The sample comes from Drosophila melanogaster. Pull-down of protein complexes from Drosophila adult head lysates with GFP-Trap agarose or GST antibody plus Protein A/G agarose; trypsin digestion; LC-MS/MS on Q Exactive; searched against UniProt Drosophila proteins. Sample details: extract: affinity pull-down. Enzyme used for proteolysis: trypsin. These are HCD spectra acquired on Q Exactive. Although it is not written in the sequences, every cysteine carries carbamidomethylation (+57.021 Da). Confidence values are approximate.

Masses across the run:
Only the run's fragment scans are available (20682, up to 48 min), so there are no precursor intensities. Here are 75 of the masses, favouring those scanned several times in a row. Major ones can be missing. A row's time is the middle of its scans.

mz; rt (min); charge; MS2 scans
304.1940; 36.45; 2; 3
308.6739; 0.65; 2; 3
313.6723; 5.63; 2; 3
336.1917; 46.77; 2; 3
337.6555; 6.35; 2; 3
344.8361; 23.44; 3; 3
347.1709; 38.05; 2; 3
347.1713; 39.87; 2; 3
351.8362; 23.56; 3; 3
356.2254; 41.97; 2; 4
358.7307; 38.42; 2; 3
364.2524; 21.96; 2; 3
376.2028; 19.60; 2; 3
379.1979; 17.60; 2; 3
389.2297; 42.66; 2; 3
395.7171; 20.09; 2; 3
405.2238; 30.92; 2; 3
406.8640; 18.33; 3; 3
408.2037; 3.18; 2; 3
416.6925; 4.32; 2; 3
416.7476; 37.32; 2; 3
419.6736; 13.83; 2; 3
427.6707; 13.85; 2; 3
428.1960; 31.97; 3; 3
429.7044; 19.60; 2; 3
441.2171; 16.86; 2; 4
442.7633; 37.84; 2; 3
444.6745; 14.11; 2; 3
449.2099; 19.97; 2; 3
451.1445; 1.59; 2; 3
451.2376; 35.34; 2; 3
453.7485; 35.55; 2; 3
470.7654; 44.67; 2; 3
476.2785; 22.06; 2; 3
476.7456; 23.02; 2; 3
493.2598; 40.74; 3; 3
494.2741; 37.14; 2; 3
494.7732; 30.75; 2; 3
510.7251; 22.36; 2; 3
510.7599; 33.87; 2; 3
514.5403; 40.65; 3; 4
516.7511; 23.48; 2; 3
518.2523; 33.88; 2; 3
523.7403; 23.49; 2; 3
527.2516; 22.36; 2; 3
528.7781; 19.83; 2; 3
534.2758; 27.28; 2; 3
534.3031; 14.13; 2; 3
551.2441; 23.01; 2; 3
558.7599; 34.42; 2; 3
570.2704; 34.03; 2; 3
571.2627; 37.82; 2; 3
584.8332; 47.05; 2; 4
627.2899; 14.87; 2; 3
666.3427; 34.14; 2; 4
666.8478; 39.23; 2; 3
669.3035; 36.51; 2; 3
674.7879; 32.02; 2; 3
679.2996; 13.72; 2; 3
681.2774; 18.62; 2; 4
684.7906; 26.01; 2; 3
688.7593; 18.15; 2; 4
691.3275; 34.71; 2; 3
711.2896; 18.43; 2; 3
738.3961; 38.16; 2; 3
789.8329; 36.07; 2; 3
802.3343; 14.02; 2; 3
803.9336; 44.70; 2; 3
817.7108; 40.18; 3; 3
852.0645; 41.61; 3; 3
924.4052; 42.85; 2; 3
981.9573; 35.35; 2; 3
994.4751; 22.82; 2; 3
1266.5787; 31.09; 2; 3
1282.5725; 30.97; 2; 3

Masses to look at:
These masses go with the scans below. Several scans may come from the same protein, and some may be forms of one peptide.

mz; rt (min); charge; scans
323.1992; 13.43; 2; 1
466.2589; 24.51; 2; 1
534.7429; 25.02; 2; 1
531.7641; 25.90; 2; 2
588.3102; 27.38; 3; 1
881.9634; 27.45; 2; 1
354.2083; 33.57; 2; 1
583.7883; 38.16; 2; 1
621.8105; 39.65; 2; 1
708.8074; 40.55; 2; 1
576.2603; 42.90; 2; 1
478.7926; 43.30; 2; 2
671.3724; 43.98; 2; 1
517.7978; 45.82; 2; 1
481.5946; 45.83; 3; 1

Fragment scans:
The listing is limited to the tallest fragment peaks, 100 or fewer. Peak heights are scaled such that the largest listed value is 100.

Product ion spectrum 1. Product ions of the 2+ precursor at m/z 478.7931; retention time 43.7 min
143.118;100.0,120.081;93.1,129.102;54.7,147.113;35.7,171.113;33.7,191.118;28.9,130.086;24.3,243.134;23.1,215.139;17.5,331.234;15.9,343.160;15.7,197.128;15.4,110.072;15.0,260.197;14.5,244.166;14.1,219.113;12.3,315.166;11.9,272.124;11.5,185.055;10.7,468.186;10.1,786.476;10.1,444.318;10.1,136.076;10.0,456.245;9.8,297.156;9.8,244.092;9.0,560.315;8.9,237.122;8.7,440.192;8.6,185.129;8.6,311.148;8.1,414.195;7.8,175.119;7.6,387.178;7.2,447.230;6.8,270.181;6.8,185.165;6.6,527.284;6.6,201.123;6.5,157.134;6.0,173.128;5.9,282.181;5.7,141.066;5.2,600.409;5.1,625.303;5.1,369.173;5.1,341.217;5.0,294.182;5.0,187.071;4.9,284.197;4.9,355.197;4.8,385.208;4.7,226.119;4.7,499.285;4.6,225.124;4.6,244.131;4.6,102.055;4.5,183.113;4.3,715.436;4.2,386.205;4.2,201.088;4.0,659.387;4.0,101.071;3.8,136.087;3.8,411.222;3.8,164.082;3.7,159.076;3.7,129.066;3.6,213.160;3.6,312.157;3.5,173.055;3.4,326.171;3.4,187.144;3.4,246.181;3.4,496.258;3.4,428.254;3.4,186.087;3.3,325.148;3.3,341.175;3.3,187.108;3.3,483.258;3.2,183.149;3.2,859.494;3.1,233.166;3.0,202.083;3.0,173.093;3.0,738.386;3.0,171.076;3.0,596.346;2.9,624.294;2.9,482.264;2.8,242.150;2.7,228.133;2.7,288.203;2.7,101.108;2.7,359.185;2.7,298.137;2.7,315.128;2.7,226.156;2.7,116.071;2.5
Peptide call: AVADGVIALK (very high)
From: Phosphoacetylglucosamine mutase (nst, Q9VTZ4)
Fragment annotation:
* 101.108 = Imm-K
* 129.102 = y1-H2O+
* 130.086 = y1-NH3+
* 143.118 = a2+
* 147.113 = y1+
* 171.113 = b2+
* 242.150 = b3+
* 244.092 = int. ADG
* 260.197 = y2+
* 270.181 = int. GVI
* 272.124 = int. DGV
* 284.197 = int. VIA
* 331.234 = y3+
* 341.217 = int. GVIA
* 343.160 = int. VADG
* 385.208 = int. DGVI
* 386.205 = a5+
* 414.195 = b5+
* 444.318 = y4+
* 600.409 = y6+
* 715.436 = y7+
* 786.476 = y8+

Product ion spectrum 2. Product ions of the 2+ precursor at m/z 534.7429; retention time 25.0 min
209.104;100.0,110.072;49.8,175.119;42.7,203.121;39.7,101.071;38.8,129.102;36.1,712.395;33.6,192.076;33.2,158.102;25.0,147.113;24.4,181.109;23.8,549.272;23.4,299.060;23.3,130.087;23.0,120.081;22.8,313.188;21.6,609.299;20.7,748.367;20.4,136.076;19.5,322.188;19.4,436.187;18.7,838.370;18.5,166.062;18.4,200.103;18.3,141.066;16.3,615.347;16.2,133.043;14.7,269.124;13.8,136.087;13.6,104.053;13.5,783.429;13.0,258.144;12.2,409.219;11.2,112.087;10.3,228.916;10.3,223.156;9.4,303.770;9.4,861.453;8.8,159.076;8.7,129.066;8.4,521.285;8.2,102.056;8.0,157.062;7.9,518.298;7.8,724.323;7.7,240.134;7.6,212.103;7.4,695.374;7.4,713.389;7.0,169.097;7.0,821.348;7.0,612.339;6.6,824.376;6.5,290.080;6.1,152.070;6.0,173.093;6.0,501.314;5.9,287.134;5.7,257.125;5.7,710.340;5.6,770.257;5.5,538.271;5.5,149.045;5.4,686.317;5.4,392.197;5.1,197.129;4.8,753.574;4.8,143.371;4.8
Peptide call: MVNDAEAYR (very high)
From: Heat shock 70 kDa protein cognate 1 (Hsc70-1, P29843)
Fragment annotation:
* 102.056 = Imm-E
* 104.053 = Imm-M
* 112.087 = Imm-R-NH3
* 136.076 = Imm-Y
* 175.119 = y1+
* 203.121 = a2+
* 392.197 = y3-NH3+
* 409.219 = y3+
* 609.299 = y5+
* 724.323 = y6+
* 821.348 = y7-NH3+
* 838.370 = y7+

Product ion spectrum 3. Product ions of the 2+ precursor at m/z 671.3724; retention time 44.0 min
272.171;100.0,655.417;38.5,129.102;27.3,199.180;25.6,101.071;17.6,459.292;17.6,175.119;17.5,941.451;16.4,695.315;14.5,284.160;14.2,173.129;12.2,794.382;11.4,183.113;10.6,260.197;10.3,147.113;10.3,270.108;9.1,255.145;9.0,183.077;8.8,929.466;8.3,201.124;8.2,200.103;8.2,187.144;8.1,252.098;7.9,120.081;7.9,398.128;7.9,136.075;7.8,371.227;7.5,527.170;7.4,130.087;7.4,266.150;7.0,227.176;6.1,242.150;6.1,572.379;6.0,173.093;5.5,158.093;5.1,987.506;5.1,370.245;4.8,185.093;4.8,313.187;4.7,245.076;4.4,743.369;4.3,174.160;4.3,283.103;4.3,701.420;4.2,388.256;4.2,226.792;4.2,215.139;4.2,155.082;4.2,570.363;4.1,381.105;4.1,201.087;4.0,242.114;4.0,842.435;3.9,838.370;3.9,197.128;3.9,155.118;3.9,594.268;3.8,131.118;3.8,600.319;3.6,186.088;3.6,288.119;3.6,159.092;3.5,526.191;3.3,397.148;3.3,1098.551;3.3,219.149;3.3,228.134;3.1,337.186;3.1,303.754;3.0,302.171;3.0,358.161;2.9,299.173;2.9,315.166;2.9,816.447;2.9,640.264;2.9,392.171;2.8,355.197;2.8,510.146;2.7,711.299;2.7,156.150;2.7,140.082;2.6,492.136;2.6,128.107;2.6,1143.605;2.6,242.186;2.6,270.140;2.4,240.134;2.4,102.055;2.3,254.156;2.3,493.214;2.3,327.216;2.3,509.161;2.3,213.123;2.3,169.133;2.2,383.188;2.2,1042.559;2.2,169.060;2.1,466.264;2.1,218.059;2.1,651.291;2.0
Peptide call: LLQGNDEIAQLK (very high)
From: UDP-glucose:glycoprotein glucosyltransferase (Uggt, Q09332)
Fragment annotation:
* 101.071 = Imm-Q
* 102.055 = Imm-E
* 129.102 = y1-H2O+
* 130.087 = y1-NH3+
* 147.113 = y1+
* 199.180 = a2+
* 227.176 = b2+
* 242.186 = y2-H2O+
* 260.197 = y2+
* 370.245 = y3-H2O+
* 371.227 = y3-NH3+
* 388.256 = y3+
* 459.292 = y4+
* 572.379 = y5+
* 701.420 = y6+
* 816.447 = y7+
* 987.506 = y9+
* 1098.551 = y10-NH3+

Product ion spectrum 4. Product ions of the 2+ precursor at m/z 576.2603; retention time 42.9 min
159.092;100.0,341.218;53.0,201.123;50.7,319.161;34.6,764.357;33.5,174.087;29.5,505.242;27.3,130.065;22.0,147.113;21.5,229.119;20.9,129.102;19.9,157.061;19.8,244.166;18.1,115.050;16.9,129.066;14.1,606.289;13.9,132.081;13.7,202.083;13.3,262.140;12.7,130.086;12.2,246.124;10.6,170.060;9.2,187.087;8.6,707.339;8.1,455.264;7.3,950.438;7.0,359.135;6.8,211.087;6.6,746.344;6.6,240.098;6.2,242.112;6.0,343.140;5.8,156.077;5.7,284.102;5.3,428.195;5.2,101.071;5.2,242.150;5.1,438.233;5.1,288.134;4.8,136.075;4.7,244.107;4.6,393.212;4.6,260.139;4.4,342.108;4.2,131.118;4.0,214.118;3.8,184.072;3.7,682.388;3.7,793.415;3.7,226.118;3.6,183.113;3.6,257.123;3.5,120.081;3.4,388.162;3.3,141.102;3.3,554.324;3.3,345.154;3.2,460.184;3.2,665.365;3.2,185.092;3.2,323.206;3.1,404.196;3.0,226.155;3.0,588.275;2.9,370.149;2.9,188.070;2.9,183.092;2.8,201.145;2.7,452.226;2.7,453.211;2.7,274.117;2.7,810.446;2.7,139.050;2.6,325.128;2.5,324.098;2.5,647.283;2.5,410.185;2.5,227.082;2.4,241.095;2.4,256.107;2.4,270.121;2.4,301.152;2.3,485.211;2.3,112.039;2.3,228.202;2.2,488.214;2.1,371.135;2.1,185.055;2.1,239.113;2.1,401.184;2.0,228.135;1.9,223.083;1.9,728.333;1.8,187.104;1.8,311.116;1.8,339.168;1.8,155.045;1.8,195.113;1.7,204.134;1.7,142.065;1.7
Peptide call: NSWGTTWGDK (very high)
From: Cathepsin L1 (CtsL1, Q95029)
Fragment annotation:
* 129.102 = y1-H2O+
* 130.086 = y1-NH3+
* 147.113 = y1+
* 159.092 = Imm-W
* 174.087 = a2+
* 184.072 = b2-H2O+
* 185.055 = b2-NH3+
* 202.083 = b2+
* 244.107 = int. WG
* 246.124 = int. SW-CO
* 256.107 = int. SW-H2O
* 260.139 = int. TW-CO
* 262.140 = y2+
* 274.117 = int. SW
* 288.134 = int. TW
* 301.152 = y3-H2O+
* 319.161 = y3+
* 345.154 = int. WGT
* 359.135 = int. WGD
* 370.149 = b3-H2O+
* 371.135 = b3-NH3+
* 388.162 = b3+
* 460.184 = int. TWGD
* 488.214 = y4-NH3+
* 505.242 = y4+
* 588.275 = y5-H2O+
* 606.289 = y5+
* 647.283 = b6+
* 707.339 = y6+
* 746.344 = y7-H2O+
* 764.357 = y7+
* 950.438 = y8+
Apparently also in the isolation window: DLLQQVNPPK, charge 2, m/z 576.32; its peaks: b2+ 229.119, y2+ 244.166, y3+ 341.218, y4+ 455.264, y6+ 682.388, y7+ 810.446

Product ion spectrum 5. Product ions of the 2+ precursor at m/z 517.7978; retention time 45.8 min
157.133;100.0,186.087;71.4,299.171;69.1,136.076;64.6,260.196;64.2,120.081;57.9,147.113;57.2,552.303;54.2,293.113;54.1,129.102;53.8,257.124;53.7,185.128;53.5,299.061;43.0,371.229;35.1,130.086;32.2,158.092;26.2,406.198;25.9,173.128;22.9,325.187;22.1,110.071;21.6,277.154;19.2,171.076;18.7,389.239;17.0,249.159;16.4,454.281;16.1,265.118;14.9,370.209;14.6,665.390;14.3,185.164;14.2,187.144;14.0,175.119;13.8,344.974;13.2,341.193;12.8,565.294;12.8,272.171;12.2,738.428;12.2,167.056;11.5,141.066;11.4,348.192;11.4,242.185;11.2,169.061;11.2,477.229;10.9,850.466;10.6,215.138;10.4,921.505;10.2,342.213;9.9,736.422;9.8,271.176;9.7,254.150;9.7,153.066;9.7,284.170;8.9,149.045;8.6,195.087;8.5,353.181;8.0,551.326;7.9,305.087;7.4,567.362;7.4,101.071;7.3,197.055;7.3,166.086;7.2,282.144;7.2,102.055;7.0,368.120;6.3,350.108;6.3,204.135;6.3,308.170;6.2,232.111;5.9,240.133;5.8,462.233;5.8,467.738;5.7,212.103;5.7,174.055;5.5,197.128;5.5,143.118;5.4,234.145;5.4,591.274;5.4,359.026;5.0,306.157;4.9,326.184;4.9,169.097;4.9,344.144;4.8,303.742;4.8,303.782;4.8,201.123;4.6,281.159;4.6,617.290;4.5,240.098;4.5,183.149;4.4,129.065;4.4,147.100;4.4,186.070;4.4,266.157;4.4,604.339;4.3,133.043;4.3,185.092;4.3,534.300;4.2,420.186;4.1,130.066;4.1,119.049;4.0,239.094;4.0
Peptide call: IANAIYELK (very high)
From: LD34157p (Dmel\CG10184, Q9VCK6)
Fragment annotation:
* 102.055 = Imm-E
* 129.102 = y1-H2O+
* 130.086 = y1-NH3+
* 136.076 = Imm-Y
* 147.113 = y1+
* 157.133 = a2+
* 185.128 = b2+
* 242.185 = y2-H2O+
* 257.124 = int. ANA
* 260.196 = y2+
* 271.176 = a3+
* 281.159 = b3-H2O+
* 282.144 = b3-NH3+
* 299.171 = b3+
* 342.213 = a4+
* 348.192 = int. AIY
* 353.181 = b4-NH3+
* 370.209 = b4+
* 371.229 = y3-H2O+
* 389.239 = y3+
* 406.198 = int. IYE
* 462.233 = int. NAIY
* 552.303 = y4+
* 665.390 = y5+
* 736.422 = y6+
* 850.466 = y7+
* 921.505 = y8+

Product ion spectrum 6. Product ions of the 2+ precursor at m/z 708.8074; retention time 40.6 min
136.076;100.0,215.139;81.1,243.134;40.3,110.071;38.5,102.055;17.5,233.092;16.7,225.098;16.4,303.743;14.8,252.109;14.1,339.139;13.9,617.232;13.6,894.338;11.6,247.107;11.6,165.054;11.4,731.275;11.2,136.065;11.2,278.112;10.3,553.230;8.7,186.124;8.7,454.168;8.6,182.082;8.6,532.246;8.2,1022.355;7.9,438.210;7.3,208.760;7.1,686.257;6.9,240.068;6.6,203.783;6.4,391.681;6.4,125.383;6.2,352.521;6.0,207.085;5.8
Peptide call: not identified

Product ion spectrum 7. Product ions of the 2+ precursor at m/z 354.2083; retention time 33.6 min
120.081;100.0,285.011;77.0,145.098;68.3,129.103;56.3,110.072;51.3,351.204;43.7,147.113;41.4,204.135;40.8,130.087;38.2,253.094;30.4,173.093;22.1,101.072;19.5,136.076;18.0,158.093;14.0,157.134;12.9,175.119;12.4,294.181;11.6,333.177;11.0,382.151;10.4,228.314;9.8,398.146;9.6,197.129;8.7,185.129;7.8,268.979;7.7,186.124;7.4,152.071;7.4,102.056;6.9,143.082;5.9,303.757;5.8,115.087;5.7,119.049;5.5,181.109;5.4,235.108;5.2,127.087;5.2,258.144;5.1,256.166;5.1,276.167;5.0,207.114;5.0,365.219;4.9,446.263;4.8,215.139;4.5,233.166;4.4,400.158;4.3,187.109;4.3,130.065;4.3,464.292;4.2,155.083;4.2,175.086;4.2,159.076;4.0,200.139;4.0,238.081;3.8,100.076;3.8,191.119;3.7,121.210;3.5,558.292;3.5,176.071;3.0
Peptide call: TAAIFGK (high)
From: LD34157p (Dmel\CG10184, Q9VCK6)
Fragment annotation:
* 115.087 = int. AA-CO
* 120.081 = Imm-F
* 129.103 = y1-H2O+
* 130.087 = y1-NH3+
* 143.082 = int. AA
* 145.098 = a2+
* 147.113 = y1+
* 155.083 = b2-H2O+
* 157.134 = int. AI-CO
* 173.093 = b2+
* 185.129 = int. AI
* 186.124 = y2-H2O+
* 187.109 = y2-NH3+
* 204.135 = y2+
* 256.166 = int. AAI
* 351.204 = y3+
* 464.292 = y4+

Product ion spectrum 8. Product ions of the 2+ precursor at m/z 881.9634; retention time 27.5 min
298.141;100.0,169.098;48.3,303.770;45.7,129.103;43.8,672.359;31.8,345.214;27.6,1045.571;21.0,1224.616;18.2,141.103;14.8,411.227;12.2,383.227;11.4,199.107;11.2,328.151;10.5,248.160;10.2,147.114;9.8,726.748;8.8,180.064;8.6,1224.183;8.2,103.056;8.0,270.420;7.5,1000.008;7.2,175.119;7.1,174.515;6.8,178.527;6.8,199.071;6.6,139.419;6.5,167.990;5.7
Peptide call: PAEIKPSAPAEPETPTK (very high)
From: Protein 4.1 homolog (cora, Q9V8R9)
Fragment annotation:
* 129.103 = y1-H2O+
* 141.103 = a2+
* 147.114 = y1+
* 169.098 = b2+
* 199.107 = int. TP
* 248.160 = y2+
* 298.141 = b3+
* 328.151 = int. PET
* 345.214 = y3+
* 411.227 = b4+
* 672.359 = y6+
* 1224.616 = y12+

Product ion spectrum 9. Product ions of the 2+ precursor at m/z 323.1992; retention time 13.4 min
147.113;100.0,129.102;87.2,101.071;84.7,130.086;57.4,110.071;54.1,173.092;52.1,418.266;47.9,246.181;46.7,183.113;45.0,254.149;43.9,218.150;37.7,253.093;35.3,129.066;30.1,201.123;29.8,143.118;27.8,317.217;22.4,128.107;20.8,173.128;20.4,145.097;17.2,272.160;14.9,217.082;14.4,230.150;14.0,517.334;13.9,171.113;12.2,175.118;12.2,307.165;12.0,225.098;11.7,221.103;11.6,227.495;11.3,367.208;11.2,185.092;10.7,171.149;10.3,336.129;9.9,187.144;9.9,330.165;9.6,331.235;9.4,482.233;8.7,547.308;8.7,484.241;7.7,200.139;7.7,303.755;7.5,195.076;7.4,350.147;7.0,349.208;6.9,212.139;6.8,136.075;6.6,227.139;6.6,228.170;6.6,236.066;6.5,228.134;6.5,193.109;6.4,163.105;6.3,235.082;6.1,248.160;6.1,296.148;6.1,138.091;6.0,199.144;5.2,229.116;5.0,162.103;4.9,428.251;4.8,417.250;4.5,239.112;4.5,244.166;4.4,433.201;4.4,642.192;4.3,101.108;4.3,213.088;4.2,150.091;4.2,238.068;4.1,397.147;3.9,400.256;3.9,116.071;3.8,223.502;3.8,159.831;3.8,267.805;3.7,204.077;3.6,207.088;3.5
Peptide call: GAVTAVK (moderate)
From: Cathepsin L1 (CtsL1, Q95029), if the peptide is right
Fragment annotation:
* 101.071 = a2+
* 101.108 = Imm-K
* 129.066 = b2+
* 129.102 = y1-H2O+
* 130.086 = y1-NH3+
* 147.113 = y1+
* 200.139 = a3+
* 201.123 = y4-NH3++
* 228.134 = b3+
* 228.170 = y2-H2O+
* 246.181 = y2+
* 254.149 = int. AVT-H2O
* 272.160 = int. AVT
* 317.217 = y3+
* 400.256 = y4-H2O+
* 418.266 = y4+
* 517.334 = y5+

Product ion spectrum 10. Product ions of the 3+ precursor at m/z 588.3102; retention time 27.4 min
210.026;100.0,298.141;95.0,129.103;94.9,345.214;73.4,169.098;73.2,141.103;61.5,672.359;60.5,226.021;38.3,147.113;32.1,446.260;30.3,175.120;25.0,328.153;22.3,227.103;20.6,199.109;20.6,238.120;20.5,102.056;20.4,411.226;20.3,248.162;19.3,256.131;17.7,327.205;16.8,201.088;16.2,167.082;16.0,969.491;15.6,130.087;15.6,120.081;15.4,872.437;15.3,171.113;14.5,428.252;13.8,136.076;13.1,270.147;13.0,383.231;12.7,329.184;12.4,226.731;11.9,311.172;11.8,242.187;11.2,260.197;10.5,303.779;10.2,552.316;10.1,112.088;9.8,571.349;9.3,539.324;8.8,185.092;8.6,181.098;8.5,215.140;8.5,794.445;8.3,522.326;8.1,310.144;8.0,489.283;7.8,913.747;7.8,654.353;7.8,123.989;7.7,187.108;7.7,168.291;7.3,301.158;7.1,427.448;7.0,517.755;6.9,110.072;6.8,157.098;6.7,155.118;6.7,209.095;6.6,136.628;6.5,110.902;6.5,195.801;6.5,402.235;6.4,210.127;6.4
Same neutral mass as scan 8, in a different charge state and at about the same time. The peaks in common include scan 8's b2+, b3+, b4+, y1+, y2+, y3+ and y6+.
Peptide call: PAEIKPSAPAEPETPTK (very high)
From: Protein 4.1 homolog (cora, Q9V8R9)
Fragment annotation:
* 102.056 = Imm-E
* 129.103 = y1-H2O+
* 130.087 = y1-NH3+
* 141.103 = a2+
* 147.113 = y1+
* 157.098 = int. PS-CO
* 167.082 = int. PS-H2O
* 169.098 = b2+
* 171.113 = int. TP-CO
* 181.098 = int. TP-H2O
* 185.092 = int. PS
* 199.109 = int. TP
* 201.088 = int. AE
* 227.103 = int. EP
* 238.120 = int. PSA-H2O
* 242.187 = int. IK
* 248.162 = y2+
* 256.131 = int. PSA
* 270.147 = a3+
* 298.141 = b3+
* 327.205 = y3-H2O+
* 328.153 = int. PET
* 345.214 = y3+
* 383.231 = a4+
* 411.226 = b4+
* 428.252 = y4-H2O+
* 446.260 = y4+
* 539.324 = b5+
* 654.353 = y6-H2O+
* 672.359 = y6+
* 794.445 = b8+
* 872.437 = y8+
* 969.491 = y9+

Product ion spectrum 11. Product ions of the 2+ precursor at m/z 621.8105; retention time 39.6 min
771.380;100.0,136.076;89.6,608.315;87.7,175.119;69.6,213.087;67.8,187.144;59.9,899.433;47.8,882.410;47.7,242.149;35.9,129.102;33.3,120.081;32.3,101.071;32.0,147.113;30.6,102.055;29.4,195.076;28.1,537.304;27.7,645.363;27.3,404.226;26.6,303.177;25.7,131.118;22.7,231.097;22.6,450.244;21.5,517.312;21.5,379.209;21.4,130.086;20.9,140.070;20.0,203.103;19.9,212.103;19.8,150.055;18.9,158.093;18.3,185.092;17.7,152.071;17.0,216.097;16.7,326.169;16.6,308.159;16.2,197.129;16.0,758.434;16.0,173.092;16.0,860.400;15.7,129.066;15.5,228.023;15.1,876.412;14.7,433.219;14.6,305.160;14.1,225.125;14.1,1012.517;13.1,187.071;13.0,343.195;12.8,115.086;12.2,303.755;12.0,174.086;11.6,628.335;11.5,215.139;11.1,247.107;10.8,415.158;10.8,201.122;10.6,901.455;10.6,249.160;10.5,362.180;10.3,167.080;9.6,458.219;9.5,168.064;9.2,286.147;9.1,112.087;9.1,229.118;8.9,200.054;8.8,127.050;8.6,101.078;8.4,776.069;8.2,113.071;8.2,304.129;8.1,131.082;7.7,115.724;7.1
Peptide call: ETIQYGTAGFR (very high)
From: Phosphoacetylglucosamine mutase (nst, Q9VTZ4)
Fragment annotation:
* 101.071 = Imm-Q
* 102.055 = a1+
* 112.087 = Imm-R-NH3
* 120.081 = Imm-F
* 129.066 = int. AG
* 136.076 = Imm-Y
* 158.093 = y1-NH3+
* 173.092 = int. TA
* 175.119 = y1+
* 187.144 = int. TI-CO
* 197.129 = int. TI-H2O
* 203.103 = a2+
* 213.087 = b2-H2O+
* 215.139 = int. TI
* 231.097 = b2+
* 242.149 = int. IQ
* 305.160 = y2-NH3+
* 326.169 = b3-H2O+
* 343.195 = int. TIQ
* 362.180 = y3-NH3+
* 379.209 = y3+
* 433.219 = y4-NH3+
* 450.244 = y4+
* 608.315 = y6+
* 771.380 = y7+
* 882.410 = y8-NH3+
* 899.433 = y8+
* 1012.517 = y9+

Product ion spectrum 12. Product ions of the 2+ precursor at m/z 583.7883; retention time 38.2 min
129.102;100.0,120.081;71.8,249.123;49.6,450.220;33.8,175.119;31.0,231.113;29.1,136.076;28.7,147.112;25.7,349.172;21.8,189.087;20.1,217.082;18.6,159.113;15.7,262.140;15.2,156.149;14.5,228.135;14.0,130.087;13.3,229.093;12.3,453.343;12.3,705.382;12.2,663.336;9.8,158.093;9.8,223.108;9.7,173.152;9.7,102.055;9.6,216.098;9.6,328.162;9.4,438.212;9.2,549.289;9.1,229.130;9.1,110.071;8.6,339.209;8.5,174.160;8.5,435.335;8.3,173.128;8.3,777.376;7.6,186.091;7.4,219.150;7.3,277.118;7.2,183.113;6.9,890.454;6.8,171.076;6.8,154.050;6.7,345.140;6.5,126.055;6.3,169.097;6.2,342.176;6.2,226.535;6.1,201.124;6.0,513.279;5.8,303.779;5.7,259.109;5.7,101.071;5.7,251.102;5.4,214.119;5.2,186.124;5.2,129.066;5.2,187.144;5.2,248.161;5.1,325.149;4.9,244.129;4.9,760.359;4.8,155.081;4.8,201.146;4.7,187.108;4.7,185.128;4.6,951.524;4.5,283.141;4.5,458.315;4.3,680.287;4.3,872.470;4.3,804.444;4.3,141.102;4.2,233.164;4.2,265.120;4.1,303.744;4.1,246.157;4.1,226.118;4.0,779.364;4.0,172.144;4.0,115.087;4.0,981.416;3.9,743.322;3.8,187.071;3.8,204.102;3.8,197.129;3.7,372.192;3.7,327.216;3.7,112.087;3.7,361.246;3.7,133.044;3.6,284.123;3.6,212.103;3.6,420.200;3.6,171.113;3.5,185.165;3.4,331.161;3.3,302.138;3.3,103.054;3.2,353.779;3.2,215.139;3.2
Peptide call: EFLNNVTSDK (very high)
From: Proline dehydrogenase 1, mitochondrial (slgA, Q04499)
Fragment annotation:
* 102.055 = a1+
* 120.081 = Imm-F
* 129.102 = y1-H2O+
* 130.087 = y1-NH3+
* 147.112 = y1+
* 244.129 = y2-H2O+
* 249.123 = a2+
* 259.109 = b2-H2O+
* 262.140 = y2+
* 277.118 = b2+
* 328.162 = int. NNV
* 331.161 = y3-H2O+
* 342.176 = int. LNN
* 349.172 = y3+
* 372.192 = b3-H2O+
* 450.220 = y4+
* 549.289 = y5+
* 663.336 = y6+
* 760.359 = y7-NH3+
* 777.376 = y7+
* 890.454 = y8+

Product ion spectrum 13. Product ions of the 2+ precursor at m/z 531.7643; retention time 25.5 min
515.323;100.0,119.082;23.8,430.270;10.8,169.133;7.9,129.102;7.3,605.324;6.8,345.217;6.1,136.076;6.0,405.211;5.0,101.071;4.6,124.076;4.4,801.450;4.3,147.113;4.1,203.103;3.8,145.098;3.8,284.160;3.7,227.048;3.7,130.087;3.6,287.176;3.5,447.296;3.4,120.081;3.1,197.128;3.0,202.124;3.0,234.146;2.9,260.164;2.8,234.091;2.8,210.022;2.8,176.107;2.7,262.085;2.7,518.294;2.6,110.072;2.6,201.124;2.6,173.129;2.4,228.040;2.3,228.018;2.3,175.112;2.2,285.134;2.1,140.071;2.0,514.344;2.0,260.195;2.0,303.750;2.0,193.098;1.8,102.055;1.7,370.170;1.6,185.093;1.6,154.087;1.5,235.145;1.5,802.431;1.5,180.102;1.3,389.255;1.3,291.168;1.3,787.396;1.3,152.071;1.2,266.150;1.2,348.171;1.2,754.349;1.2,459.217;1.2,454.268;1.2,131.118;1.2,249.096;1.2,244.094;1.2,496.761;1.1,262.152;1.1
Peptide call: TCPVSLGNSK (high)
From: Endoribonuclease Arlr (Arlr, Q9VZ49)
Fragment annotation:
* 129.102 = y1-H2O+
* 130.087 = y1-NH3+
* 147.113 = y1+
* 234.091 = a2+
* 234.146 = y2+
* 262.085 = b2+
* 405.211 = y4+
* 518.294 = y5+
* 605.324 = y6+
* 801.450 = y8+

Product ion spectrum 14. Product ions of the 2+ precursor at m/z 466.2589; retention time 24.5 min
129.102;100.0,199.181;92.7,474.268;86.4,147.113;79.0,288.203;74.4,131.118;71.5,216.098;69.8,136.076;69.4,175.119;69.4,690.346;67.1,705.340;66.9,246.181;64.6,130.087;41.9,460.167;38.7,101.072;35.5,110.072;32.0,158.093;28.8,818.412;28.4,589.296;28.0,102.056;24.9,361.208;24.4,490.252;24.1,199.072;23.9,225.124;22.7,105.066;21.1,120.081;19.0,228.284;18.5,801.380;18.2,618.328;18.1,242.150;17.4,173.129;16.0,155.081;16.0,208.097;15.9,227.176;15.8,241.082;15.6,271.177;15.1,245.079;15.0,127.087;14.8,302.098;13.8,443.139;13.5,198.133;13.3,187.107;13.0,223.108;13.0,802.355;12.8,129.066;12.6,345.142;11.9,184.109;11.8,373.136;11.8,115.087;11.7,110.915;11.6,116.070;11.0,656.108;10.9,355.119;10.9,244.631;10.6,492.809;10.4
Peptide call: ILSQEDVK (very high)
From: UDP-glucose:glycoprotein glucosyltransferase (Uggt, Q09332)
Fragment annotation:
* 101.072 = Imm-Q
* 102.056 = Imm-E
* 129.102 = y1-H2O+
* 130.087 = y1-NH3+
* 147.113 = y1+
* 199.181 = a2+
* 227.176 = b2+
* 246.181 = y2+
* 345.142 = int. SQE
* 361.208 = y3+
* 373.136 = int. QED
* 460.167 = int. SQED
* 490.252 = y4+
* 705.340 = y6+
* 818.412 = y7+

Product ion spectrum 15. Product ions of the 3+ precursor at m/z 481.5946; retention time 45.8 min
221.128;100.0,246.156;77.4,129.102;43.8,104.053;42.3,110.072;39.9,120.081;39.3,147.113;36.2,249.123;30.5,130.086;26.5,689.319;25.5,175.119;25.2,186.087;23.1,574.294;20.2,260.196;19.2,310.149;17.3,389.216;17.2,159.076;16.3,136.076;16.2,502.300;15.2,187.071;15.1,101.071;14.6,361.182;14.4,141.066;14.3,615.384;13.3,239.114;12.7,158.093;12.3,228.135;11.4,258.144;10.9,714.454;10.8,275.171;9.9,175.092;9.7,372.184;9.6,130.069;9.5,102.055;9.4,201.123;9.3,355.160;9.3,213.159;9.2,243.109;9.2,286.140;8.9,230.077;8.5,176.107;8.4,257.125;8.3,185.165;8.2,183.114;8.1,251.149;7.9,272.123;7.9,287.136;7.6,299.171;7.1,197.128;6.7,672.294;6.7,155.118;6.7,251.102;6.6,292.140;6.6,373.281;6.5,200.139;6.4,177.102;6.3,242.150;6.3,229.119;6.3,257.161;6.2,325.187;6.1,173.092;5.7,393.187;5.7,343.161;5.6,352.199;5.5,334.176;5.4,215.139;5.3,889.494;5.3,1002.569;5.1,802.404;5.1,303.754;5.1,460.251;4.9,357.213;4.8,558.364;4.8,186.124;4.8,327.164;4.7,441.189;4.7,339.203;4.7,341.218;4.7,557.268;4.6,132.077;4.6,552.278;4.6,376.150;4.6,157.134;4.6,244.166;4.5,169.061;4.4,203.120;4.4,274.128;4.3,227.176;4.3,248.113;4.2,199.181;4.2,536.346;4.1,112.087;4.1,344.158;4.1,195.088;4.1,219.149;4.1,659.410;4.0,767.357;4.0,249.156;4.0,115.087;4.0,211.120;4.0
Peptide call: MATHLETTANLLK (very high)
From: Pterin-4-alpha-carbinolamine dehydratase (Pcd, O76454)
Fragment annotation:
* 102.055 = Imm-E
* 104.053 = Imm-M
* 110.072 = Imm-H
* 129.102 = y1-H2O+
* 130.086 = y1-NH3+
* 147.113 = y1+
* 175.092 = a2+
* 244.166 = y4++
* 260.196 = y2+
* 373.281 = y3+
* 441.189 = b4+
* 558.364 = y5+
* 659.410 = y6+
* 889.494 = y8+
* 1002.569 = y9+
Apparently also in the isolation window: TFVLINQK, charge 2, m/z 481.79; its peaks: b2+ 249.123, y2+ 275.171, y3+ 389.216, y4+ 502.300, y5+ 615.384, y6+ 714.454

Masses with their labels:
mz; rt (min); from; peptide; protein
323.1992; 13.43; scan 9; GAVTAVK (uncertain); CtsL1, if the peptide is right
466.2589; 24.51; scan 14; ILSQEDVK; Uggt
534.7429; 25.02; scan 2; MVNDAEAYR; Hsc70-1
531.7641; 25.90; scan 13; TCPVSLGNSK; Arlr
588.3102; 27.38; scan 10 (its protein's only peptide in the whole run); PAEIKPSAPAEPETPTK; cora (rests on one peptide)
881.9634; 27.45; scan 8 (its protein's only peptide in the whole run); PAEIKPSAPAEPETPTK; cora (rests on one peptide)
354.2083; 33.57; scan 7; TAAIFGK; LD34157p (Q9VCK6)
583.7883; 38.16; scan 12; EFLNNVTSDK; slgA
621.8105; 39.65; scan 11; ETIQYGTAGFR; nst
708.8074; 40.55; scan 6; unassigned; -
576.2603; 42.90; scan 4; NSWGTTWGDK; CtsL1
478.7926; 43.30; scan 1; AVADGVIALK; nst
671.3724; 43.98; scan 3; LLQGNDEIAQLK; Uggt
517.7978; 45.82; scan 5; IANAIYELK; LD34157p (Q9VCK6)
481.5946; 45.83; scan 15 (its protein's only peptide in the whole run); MATHLETTANLLK; Pcd (rests on one peptide)

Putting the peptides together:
- Scans 1 and 11: 2 peptides of Phosphoacetylglucosamine mutase (nst, Q9VTZ4). These scans cover residues 22-32 and 143-152 of its 549 residues.
- Scans 3 and 14: 2 peptides of UDP-glucose:glycoprotein glucosyltransferase (Uggt, Q09332). These scans cover residues 296-307 and 692-699 of its 1548 residues.
- Scans 5 and 7: 2 peptides of LD34157p (Dmel\CG10184, Q9VCK6). These scans cover residues 48-54 and 275-283 of its 383 residues.